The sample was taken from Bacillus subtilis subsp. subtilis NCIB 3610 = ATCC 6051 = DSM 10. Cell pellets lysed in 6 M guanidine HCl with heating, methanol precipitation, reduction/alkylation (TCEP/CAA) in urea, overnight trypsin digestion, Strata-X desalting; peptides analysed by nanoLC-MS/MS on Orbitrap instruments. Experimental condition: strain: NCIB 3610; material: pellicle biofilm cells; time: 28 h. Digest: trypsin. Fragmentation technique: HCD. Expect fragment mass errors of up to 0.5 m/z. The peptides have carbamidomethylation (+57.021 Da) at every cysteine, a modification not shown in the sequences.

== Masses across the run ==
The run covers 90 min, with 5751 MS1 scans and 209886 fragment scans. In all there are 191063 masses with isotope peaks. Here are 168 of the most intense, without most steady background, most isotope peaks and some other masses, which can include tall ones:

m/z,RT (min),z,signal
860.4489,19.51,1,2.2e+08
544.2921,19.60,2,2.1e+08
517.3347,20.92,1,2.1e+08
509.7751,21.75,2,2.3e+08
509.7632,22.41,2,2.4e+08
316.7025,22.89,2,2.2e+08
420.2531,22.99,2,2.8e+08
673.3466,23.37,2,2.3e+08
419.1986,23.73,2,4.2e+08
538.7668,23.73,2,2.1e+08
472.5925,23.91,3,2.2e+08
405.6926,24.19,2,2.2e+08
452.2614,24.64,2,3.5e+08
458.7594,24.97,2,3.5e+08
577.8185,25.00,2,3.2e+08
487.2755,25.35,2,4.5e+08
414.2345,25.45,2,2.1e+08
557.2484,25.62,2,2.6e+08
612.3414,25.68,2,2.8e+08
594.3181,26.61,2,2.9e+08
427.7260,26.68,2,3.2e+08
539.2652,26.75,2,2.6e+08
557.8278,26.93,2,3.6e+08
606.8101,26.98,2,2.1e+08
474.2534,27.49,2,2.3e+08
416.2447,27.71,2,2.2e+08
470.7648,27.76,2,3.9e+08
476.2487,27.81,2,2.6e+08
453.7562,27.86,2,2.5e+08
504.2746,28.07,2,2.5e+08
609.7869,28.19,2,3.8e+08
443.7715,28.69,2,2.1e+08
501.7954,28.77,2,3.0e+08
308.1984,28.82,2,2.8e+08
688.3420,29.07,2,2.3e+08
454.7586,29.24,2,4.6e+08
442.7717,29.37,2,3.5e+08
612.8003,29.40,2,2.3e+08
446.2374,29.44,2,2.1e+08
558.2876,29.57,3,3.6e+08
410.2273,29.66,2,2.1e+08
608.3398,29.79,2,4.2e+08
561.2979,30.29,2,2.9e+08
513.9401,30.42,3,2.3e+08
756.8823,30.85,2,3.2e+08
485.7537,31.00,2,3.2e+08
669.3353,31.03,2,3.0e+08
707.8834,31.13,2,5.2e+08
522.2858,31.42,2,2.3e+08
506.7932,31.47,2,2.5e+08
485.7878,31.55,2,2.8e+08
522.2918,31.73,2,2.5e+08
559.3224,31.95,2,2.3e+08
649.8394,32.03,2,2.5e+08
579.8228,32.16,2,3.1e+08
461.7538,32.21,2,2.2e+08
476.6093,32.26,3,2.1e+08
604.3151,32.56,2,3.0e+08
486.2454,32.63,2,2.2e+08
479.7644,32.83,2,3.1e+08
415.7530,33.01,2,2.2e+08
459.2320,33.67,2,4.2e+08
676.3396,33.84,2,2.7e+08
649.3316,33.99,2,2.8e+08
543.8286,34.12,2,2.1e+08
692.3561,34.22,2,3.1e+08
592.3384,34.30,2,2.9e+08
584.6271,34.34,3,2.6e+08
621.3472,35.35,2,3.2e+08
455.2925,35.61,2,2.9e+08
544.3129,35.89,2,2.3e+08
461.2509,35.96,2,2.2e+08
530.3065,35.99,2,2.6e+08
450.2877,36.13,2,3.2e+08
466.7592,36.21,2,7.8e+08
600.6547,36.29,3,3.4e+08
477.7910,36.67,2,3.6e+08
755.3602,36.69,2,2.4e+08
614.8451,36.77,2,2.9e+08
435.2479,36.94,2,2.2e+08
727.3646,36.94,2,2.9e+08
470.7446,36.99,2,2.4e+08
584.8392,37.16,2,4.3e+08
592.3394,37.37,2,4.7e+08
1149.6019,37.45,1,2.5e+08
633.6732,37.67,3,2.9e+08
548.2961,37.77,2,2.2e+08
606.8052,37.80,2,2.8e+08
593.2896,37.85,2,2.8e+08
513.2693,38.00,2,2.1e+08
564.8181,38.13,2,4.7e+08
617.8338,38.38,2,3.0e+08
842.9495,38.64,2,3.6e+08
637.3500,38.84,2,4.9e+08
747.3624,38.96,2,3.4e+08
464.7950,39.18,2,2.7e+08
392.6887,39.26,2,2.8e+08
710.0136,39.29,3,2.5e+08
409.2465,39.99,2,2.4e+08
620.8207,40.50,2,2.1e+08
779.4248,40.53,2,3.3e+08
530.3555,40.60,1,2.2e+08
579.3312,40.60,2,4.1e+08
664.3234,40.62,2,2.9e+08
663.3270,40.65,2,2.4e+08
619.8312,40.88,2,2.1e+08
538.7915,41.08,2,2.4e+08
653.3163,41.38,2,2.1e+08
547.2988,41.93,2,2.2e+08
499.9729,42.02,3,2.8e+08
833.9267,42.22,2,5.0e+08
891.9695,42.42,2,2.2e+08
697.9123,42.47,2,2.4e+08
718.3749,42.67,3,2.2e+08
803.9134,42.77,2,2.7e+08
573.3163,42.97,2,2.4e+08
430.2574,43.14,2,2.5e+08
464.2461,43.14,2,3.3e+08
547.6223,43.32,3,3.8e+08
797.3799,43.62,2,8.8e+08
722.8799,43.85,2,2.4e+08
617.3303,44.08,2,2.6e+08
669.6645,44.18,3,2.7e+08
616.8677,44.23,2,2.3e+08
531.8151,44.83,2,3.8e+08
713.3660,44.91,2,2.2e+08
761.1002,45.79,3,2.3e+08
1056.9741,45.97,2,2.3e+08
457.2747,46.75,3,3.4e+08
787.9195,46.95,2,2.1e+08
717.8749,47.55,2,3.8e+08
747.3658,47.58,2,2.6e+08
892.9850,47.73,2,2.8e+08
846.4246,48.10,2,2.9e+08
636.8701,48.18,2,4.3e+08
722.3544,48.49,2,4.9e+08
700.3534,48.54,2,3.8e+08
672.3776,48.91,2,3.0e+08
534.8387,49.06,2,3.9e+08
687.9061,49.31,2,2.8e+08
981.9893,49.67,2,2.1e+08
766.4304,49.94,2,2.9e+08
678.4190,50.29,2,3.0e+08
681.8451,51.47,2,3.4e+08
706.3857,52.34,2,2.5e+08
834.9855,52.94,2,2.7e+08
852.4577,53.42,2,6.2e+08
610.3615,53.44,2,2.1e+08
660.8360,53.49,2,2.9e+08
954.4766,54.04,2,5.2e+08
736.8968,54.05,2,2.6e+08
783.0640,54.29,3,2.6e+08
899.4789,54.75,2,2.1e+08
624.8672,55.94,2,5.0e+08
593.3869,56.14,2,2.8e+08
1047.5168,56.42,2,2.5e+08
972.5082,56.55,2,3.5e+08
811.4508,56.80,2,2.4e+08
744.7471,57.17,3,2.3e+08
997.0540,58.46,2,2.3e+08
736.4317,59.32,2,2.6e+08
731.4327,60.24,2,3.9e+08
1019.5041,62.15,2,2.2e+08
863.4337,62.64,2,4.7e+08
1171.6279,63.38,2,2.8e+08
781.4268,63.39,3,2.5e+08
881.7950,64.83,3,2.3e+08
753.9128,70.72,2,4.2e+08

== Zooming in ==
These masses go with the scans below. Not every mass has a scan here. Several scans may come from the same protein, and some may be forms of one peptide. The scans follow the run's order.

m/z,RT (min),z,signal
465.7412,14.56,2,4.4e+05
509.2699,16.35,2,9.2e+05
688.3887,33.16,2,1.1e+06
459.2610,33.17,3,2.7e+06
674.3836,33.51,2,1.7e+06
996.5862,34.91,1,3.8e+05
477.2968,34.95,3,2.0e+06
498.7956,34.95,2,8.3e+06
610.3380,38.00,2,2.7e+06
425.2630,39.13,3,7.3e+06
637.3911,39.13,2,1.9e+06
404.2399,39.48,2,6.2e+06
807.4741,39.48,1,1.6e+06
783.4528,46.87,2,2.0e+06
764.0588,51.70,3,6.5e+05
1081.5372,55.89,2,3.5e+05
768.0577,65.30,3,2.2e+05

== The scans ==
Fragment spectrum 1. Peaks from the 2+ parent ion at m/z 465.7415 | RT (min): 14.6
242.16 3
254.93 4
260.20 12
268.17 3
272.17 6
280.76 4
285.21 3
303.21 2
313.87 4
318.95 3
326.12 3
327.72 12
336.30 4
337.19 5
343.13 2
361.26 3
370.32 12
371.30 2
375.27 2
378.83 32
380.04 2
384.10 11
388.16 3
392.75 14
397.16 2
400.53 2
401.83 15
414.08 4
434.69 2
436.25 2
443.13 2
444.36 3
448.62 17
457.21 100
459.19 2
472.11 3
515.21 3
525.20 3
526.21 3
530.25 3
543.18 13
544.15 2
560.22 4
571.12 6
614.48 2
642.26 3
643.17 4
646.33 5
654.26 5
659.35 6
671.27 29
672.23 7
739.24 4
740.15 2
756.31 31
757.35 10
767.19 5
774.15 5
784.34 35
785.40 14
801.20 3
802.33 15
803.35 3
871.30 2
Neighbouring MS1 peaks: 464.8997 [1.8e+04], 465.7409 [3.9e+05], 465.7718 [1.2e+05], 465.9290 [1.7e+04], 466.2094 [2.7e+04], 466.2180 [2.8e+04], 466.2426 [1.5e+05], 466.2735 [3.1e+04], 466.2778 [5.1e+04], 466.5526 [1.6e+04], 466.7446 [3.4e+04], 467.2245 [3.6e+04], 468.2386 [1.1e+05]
Ion assignments: 530.25 -> y5, 659.35 -> y6, 472.11 -> b4, 571.12 -> b5, 756.31 -> b7, 343.13 -> y3-NH3, 254.93 -> b2-NH3, 384.10 -> b3-NH3, 739.24 -> b7-NH3, 543.18 -> a5, 378.83 -> b7++ or y7-H2O++, 740.15 -> b7-NH3 iso1, 757.35 -> b7 iso1
ID: RDEAVANR (almost certain, 98%)
From: Dephospho-CoA kinase (coaE, O34932)

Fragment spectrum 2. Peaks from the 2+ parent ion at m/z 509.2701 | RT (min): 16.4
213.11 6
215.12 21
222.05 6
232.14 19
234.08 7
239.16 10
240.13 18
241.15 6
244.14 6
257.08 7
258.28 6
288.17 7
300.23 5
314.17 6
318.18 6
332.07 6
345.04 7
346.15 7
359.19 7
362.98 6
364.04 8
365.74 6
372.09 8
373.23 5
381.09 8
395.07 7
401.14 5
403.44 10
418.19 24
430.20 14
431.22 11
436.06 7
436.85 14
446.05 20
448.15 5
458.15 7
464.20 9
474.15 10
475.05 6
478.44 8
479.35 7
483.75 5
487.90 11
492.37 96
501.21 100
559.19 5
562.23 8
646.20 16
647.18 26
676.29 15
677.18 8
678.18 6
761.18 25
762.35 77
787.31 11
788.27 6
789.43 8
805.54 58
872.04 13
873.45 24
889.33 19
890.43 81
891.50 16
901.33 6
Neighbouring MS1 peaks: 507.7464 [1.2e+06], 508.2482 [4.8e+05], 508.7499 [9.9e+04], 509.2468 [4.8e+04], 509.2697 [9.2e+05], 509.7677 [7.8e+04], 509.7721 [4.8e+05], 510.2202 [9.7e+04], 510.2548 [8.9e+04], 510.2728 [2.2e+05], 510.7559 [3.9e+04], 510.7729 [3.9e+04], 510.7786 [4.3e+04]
Ion assignments: 288.17 -> y2, 359.19 -> y3, 430.20 -> y4, 559.19 -> y5, 646.20 -> y6, 761.18 -> y7, 889.33 -> y8, 257.08 -> b2, 372.09 -> b3, 239.16 -> b2-H2O, 240.13 -> b2-NH3, 501.21 -> parent-NH3++
ID: KQDSEAAIR (almost certain, 99%)
From: Response regulator aspartate phosphatase B (rapB, P70962)

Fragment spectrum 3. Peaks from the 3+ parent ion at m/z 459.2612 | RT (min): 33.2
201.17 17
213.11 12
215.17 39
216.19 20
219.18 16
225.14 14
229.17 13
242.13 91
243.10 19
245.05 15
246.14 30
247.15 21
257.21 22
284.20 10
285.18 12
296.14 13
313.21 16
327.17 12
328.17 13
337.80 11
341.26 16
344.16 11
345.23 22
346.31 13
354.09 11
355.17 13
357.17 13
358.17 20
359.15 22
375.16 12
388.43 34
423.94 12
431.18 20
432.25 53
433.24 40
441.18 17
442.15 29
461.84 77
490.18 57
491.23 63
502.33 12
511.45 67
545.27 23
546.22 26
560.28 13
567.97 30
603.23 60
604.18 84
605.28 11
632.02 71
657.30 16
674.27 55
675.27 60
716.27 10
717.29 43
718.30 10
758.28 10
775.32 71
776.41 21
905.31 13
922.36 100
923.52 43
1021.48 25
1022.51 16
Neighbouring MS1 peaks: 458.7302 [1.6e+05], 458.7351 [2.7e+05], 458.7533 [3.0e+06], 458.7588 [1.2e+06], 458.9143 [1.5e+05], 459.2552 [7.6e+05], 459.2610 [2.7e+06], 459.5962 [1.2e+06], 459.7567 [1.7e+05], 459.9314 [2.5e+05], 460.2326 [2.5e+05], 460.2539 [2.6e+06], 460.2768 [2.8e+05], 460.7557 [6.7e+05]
Ion assignments: 431.18 -> y3, 560.28 -> y4, 674.27 -> y5, 337.80 -> y5++, 775.32 -> y6, 388.43 -> y6++, 922.36 -> y7, 461.84 -> y7++, 1021.48 -> y8, 511.45 -> y8++, 567.97 -> y9++, 603.23 -> y10++, 632.02 -> y11++, 242.13 -> b3, 355.17 -> b4, 657.30 -> y5-NH3, 758.28 -> y6-NH3, 327.17 -> a4, 776.41 -> y6 iso1, 923.52 -> y7 iso1, 1022.51 -> y8 iso1
ID: LGALVFTNEQKR (almost certain, 99%)
From: Dephospho-CoA kinase (coaE, O34932)

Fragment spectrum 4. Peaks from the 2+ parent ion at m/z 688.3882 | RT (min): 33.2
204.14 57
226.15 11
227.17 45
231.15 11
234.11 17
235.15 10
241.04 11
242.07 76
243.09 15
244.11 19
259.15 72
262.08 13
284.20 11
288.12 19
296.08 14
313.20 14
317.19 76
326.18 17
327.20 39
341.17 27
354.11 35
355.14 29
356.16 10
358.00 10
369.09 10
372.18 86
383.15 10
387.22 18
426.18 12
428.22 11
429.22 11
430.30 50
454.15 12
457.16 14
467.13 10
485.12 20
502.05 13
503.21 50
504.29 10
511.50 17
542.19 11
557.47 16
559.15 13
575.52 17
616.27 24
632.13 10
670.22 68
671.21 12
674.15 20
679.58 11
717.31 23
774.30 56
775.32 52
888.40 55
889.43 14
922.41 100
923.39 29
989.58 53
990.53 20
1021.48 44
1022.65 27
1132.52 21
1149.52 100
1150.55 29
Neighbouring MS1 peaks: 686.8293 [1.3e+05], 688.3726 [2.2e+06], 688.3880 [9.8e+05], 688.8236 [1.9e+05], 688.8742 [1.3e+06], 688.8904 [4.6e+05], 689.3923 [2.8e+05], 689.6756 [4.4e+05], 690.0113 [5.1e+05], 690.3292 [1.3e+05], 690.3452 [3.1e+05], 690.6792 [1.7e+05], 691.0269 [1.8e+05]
The same neutral mass as scan 3, in a different charge state and at about the same time. Recurring here: that scan's b3, b4, y5, y6, y7, y8 and y8++.
Ion assignments: 674.15 -> y5, 775.32 -> y6, 922.41 -> y7, 1021.48 -> y8, 511.50 -> y8++, 242.07 -> b3, 355.14 -> b4, 454.15 -> b5, 542.19 -> y4-H2O, 327.20 -> a4, 426.18 -> a5, 679.58 -> parent-H2O++, 356.16 -> b4 iso1, 923.39 -> y7 iso1, 1022.65 -> y8 iso1
ID: LGALVFTNEQKR (almost certain, 98%)
From: Dephospho-CoA kinase (coaE, O34932)

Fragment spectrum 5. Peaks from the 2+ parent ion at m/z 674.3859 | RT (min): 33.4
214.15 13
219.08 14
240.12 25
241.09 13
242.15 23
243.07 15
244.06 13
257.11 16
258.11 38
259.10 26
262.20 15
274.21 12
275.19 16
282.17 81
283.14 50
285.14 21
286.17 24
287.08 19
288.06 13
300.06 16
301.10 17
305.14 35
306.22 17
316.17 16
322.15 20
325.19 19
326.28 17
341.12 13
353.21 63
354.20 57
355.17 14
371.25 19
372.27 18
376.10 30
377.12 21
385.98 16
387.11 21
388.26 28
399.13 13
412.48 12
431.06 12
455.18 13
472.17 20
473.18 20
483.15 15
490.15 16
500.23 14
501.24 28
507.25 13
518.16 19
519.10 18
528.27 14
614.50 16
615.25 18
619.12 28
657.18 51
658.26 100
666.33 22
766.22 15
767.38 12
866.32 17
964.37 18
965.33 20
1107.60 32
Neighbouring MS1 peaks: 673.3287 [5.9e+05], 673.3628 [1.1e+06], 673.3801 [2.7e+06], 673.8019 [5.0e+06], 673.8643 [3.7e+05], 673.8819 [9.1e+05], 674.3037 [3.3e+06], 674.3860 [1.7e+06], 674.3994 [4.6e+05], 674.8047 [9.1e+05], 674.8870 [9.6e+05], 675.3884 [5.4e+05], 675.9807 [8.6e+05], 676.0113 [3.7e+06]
Ion assignments: 275.19 -> y2, 518.16 -> y4, 619.12 -> y5, 766.22 -> y6, 242.15 -> b2, 483.15 -> b5, 257.11 -> y2-H2O, 258.11 -> y2-NH3, 500.23 -> y4-H2O, 501.24 -> y4-NH3, 282.17 -> b3-NH3, 353.21 -> b4-NH3, 214.15 -> a2
ID: KLGALVFTNEQK (almost certain, 99%)
From: Dephospho-CoA kinase (coaE, O34932)

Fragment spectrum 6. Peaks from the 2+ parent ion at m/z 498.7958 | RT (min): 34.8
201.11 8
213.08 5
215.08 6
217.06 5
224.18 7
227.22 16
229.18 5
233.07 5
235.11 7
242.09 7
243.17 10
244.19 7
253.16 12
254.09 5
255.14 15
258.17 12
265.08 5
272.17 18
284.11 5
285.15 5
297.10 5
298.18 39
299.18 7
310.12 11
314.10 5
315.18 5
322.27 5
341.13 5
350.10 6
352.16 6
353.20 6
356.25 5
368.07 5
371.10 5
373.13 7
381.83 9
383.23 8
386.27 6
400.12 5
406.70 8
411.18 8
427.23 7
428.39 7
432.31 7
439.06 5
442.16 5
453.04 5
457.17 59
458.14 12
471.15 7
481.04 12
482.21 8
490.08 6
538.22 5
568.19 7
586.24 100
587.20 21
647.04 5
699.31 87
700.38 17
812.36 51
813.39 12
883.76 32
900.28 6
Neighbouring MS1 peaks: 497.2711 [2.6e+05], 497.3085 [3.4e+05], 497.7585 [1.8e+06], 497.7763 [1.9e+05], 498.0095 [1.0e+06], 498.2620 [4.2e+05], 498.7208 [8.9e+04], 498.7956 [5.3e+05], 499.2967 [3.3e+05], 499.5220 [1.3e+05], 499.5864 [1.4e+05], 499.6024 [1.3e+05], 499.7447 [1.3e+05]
Ion assignments: 272.17 -> y2, 400.12 -> y3, 457.17 -> y4, 586.24 -> y5, 699.31 -> y6, 350.10 -> y6++, 812.36 -> y7, 406.70 -> y7++, 442.16 -> y8++, 298.18 -> b3, 411.18 -> b4, 255.14 -> y2-NH3, 568.19 -> y5-H2O, 383.23 -> a4 or y3-NH3, 458.14 -> y4 iso1, 587.20 -> y5 iso1, 700.38 -> y6 iso1, 813.39 -> y7 iso1
ID: LALLEGQPR (almost certain, 99%)
From: Response regulator aspartate phosphatase B (rapB, P70962)

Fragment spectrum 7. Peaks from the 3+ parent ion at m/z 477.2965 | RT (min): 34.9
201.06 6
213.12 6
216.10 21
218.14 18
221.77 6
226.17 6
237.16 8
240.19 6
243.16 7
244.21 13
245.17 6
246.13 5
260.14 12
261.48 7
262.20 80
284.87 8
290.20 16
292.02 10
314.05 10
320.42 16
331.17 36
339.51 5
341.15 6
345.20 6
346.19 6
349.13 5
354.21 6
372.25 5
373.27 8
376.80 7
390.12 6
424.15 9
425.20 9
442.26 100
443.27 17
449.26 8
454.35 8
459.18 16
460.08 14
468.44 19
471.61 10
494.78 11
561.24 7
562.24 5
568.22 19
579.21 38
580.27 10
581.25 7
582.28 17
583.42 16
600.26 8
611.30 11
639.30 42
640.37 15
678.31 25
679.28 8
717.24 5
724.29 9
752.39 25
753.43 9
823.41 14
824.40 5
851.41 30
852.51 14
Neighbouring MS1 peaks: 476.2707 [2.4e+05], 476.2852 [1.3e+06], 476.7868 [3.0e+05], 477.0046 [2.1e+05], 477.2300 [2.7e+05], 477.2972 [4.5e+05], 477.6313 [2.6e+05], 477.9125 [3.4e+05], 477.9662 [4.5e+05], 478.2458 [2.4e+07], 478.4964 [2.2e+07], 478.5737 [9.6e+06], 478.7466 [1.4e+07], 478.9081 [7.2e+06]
Ion assignments: 345.20 -> y3, 442.26 -> y4, 579.21 -> y5, 290.20 -> y5++, 678.31 -> y6, 341.15 -> b3, 454.35 -> b4, 568.22 -> b5, 639.30 -> b6, 752.39 -> b7, 376.80 -> b7++, 851.41 -> b8, 494.78 -> b9++, 424.15 -> y4-H2O, 561.24 -> y5-H2O, 443.27 -> y4 iso1, 580.27 -> y5 iso1, 640.37 -> b6 iso1, 679.28 -> y6 iso1, 753.43 -> b7 iso1, 852.51 -> b8 iso1
ID: RLALNAIVHPAVR (almost certain, 99%)
From: Dephospho-CoA kinase (coaE, O34932)

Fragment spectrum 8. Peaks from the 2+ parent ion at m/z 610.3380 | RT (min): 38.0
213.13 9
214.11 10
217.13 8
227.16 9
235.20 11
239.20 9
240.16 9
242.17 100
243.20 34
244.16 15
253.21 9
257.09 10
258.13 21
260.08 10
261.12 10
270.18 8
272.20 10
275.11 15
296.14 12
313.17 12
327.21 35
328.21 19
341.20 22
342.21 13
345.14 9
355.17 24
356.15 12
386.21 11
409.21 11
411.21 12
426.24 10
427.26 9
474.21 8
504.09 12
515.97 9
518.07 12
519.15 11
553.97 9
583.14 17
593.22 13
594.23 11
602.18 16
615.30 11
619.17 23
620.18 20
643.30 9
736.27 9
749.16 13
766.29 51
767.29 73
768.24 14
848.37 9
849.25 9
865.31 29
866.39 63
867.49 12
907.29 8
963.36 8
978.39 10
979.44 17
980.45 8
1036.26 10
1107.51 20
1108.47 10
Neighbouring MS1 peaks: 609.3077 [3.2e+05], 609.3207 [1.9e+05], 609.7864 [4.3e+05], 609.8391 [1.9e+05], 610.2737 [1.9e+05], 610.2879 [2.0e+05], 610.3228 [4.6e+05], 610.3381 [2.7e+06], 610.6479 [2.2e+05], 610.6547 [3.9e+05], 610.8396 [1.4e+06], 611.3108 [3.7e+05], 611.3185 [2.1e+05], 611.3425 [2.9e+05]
Compared with scan 5, this peptide measures about 128.10 Da lighter. The peaks in common include that scan's y2, y4, y5 and y6. Shifted by that mass: scan 5's b5 to 355.17 (b4 here).
Ion assignments: 275.11 -> y2, 518.07 -> y4, 619.17 -> y5, 766.29 -> y6, 865.31 -> y7, 978.39 -> y8, 553.97 -> y10++, 242.17 -> b3, 355.17 -> b4, 257.09 -> y2-H2O, 258.13 -> y2-NH3, 386.21 -> y3-H2O, 848.37 -> y7-NH3, 214.11 -> a3, 327.21 -> a4
ID: LGALVFTNEQK (almost certain, 99%)
From: Dephospho-CoA kinase (coaE, O34932)

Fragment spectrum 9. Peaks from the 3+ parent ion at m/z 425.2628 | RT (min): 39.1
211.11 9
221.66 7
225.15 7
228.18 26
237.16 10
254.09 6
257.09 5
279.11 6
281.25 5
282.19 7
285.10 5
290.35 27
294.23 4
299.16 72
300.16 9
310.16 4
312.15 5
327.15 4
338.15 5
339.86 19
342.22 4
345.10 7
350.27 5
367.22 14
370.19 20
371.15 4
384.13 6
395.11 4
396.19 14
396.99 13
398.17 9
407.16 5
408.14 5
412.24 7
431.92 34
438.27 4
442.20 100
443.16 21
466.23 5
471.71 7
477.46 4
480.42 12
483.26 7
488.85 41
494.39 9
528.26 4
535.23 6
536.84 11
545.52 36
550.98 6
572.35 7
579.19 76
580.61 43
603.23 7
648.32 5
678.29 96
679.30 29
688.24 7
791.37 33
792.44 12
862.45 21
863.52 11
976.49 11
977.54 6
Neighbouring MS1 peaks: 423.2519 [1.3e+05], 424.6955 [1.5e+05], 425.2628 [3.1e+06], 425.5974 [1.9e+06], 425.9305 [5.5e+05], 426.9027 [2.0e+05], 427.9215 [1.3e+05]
Relative to scan 7, the neutral mass is about 156.10 Da lighter. Recurring here: scan 7's y3, y4, y5 and y6. Shifted by that mass, divided by the ion's charge: that scan's b5 to 412.24 (b4 here), b6 to 483.26 (b5 here), b7++ to 299.16 (b6++ here).
Ion assignments: 345.10 -> y3, 442.20 -> y4, 579.19 -> y5, 678.29 -> y6, 339.86 -> y6++, 791.37 -> y7, 396.19 -> y7++, 862.45 -> y8, 431.92 -> y8++, 976.49 -> y9, 488.85 -> y9++, 545.52 -> y10++, 580.61 -> y11++, 412.24 -> b4, 483.26 -> b5, 299.16 -> b6++, 257.09 -> y2-NH3, 327.15 -> y3-H2O, 395.11 -> b4-NH3, 466.23 -> b5-NH3, 443.16 -> y4 iso1, 679.30 -> y6 iso1, 792.44 -> y7 iso1, 863.52 -> y8 iso1, 977.54 -> y9 iso1
ID: LALNAIVHPAVR (almost certain, 99%)
From: Dephospho-CoA kinase (coaE, O34932)

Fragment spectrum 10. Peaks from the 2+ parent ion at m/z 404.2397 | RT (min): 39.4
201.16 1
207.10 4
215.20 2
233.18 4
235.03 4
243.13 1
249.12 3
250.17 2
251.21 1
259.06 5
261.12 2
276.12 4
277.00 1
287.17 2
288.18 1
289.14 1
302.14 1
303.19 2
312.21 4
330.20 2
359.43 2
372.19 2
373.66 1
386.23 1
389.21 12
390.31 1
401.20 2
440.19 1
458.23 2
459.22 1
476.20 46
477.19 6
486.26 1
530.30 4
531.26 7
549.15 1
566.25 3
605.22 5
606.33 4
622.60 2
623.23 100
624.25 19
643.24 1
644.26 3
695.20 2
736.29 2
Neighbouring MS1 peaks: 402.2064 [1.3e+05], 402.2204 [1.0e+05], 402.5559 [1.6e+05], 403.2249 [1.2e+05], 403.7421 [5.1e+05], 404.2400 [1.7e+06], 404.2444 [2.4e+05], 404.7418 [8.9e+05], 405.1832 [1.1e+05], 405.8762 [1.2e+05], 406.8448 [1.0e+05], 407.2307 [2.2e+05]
Ion assignments: 276.12 -> y2, 389.21 -> y3, 476.20 -> y4, 623.23 -> y5, 312.21 -> y5++, 736.29 -> y6, 259.06 -> y2-NH3, 458.23 -> y4-H2O, 390.31 -> y3 iso1, 477.19 -> y4 iso1, 624.25 -> y5 iso1
ID: ALFSLTR (almost certain, 99%)
From: Response regulator aspartate phosphatase B (rapB, P70962)

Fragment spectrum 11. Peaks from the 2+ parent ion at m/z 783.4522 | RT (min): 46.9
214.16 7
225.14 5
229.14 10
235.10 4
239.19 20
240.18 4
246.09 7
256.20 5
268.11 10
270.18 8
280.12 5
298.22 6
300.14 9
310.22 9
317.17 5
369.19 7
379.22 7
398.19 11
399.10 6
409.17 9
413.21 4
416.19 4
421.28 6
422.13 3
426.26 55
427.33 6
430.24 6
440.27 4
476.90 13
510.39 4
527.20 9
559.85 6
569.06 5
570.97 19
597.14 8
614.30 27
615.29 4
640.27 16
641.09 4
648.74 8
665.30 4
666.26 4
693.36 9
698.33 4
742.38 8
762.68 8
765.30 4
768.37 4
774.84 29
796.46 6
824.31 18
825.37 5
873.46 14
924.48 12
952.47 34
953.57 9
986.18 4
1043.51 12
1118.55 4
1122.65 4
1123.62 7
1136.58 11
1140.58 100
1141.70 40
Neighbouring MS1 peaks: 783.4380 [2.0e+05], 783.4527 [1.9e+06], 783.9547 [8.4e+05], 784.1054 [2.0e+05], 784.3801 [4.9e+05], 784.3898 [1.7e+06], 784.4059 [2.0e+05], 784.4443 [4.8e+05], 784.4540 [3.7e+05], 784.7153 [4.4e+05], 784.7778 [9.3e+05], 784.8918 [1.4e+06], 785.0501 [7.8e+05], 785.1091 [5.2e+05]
Ion assignments: none made
ID: no peptide assigned

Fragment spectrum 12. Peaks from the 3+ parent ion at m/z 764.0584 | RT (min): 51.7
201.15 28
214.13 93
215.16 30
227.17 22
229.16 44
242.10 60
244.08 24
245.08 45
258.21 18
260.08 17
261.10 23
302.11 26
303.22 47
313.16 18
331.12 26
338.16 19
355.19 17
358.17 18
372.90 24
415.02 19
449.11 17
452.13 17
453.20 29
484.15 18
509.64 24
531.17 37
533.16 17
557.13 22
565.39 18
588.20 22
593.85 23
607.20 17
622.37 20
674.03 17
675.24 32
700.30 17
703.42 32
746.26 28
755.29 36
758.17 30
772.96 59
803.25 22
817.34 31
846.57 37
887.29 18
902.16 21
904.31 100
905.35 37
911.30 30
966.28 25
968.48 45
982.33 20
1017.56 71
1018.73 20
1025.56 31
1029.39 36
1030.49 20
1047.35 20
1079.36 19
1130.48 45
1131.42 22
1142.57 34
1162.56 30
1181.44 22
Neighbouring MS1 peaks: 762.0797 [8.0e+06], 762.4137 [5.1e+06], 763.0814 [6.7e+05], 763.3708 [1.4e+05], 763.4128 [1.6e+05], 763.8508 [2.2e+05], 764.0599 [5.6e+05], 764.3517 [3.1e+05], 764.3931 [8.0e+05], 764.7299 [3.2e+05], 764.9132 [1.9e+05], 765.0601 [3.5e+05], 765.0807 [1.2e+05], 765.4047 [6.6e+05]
Ion assignments: 303.22 -> y2, 531.17 -> y4, 703.42 -> y6, 817.34 -> y7, 904.31 -> y8, 1017.56 -> y9, 1130.48 -> y10, 622.37 -> y11++, 772.96 -> y14++, 846.57 -> y15++, 911.30 -> y16++, 968.48 -> y17++, 242.10 -> b2, 355.19 -> b3, 746.26 -> b6, 803.25 -> b7, 1047.35 -> b9, 887.29 -> y8-NH3, 338.16 -> b3-NH3, 452.13 -> b4-H2O, 1029.39 -> b9-H2O, 214.13 -> a2, 453.20 -> b4-NH3 or y8++, 758.17 -> parent-H2O+++, 905.35 -> y8 iso1, 1018.73 -> y9 iso1, 1030.49 -> b9-H2O iso1, 1131.42 -> y10 iso1
ID: QIIDEFGEDILLSNGDIDRK (almost certain, 99%)
From: Dephospho-CoA kinase (coaE, O34932)

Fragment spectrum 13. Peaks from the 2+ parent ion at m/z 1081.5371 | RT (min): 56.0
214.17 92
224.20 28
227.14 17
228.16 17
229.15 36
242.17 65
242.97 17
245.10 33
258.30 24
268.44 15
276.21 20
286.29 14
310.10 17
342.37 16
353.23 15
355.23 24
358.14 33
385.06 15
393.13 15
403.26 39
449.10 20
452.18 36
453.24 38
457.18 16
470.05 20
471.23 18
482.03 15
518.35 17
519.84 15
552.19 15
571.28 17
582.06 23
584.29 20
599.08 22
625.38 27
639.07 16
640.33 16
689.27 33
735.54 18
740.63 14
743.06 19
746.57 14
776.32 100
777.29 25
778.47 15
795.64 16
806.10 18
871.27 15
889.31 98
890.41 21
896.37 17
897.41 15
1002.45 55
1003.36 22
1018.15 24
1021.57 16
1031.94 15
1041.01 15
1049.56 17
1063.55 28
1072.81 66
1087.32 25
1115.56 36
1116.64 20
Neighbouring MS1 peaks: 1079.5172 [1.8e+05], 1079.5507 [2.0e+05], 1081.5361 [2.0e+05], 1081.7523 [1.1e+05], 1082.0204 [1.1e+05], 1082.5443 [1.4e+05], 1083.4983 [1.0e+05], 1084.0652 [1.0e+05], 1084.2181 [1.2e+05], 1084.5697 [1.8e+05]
Compared with scan 12, this peptide measures about 128.09 Da lighter. The peaks in common include scan 12's b2 and b3. Moved by the same mass: that scan's y4 to 403.26 (y3 here), y7 to 689.27 (y6 here), y8 to 776.32 (y7 here), y9 to 889.31 (y8 here), y10 to 1002.45 (y9 here).
Ion assignments: 403.26 -> y3, 518.35 -> y4, 689.27 -> y6, 776.32 -> y7, 889.31 -> y8, 1002.45 -> y9, 1115.56 -> y10, 242.17 -> b2, 355.23 -> b3, 452.18 -> b4-H2O, 453.24 -> b4-NH3, 214.17 -> a2, 571.28 -> a5, 1072.81 -> parent-H2O++, 777.29 -> y7 iso1, 890.41 -> y8 iso1, 1003.36 -> y9 iso1, 1116.64 -> y10 iso1
ID: QIIDEFGEDILLSNGDIDR (almost certain, 99%)
From: Dephospho-CoA kinase (coaE, O34932)

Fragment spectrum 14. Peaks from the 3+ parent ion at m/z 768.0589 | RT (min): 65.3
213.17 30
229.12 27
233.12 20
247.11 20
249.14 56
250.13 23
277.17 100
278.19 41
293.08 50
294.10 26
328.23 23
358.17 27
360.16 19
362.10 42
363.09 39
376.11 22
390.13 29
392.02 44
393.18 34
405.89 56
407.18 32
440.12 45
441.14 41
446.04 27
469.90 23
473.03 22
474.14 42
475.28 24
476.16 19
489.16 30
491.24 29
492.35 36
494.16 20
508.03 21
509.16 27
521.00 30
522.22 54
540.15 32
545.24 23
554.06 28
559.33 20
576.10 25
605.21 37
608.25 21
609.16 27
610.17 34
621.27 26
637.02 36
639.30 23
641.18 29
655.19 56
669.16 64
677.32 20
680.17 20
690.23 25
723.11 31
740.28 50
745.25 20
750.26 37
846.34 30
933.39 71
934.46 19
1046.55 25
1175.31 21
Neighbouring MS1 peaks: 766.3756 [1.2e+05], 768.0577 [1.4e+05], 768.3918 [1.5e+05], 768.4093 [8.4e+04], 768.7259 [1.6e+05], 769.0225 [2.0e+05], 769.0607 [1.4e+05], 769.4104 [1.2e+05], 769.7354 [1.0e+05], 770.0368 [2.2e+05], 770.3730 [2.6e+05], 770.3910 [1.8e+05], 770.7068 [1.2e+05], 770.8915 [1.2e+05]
Ion assignments: none made
ID: unidentified

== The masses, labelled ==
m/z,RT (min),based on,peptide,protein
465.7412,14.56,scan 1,RDEAVANR,coaE
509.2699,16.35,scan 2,KQDSEAAIR,rapB
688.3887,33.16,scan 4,LGALVFTNEQKR,coaE
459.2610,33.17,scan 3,LGALVFTNEQKR,coaE
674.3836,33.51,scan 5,KLGALVFTNEQK,coaE
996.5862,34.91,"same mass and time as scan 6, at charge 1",LALLEGQPR,rapB
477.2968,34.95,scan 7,RLALNAIVHPAVR,coaE
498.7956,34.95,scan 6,LALLEGQPR,rapB
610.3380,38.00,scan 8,LGALVFTNEQK,coaE
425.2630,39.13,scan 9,LALNAIVHPAVR,coaE
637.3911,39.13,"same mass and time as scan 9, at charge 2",LALNAIVHPAVR,coaE
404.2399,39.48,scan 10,ALFSLTR,rapB
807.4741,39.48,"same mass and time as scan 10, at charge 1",ALFSLTR,rapB
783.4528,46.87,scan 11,unassigned,-
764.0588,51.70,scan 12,QIIDEFGEDILLSNGDIDRK,coaE
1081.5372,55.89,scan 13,QIIDEFGEDILLSNGDIDR,coaE
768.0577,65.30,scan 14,unassigned,-

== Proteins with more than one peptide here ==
- Scans 1, 3, 4, 5, 7, 8, 9, 12 and 13: 8 peptides of Dephospho-CoA kinase (coaE, O34932). These scans cover residues 49-93 and 100-107 of its 197 residues.
- Scans 2, 6 and 10: 3 peptides of Response regulator aspartate phosphatase B (rapB, P70962). These scans cover residues 210-218, 262-268 and 273-281 of its 377 residues.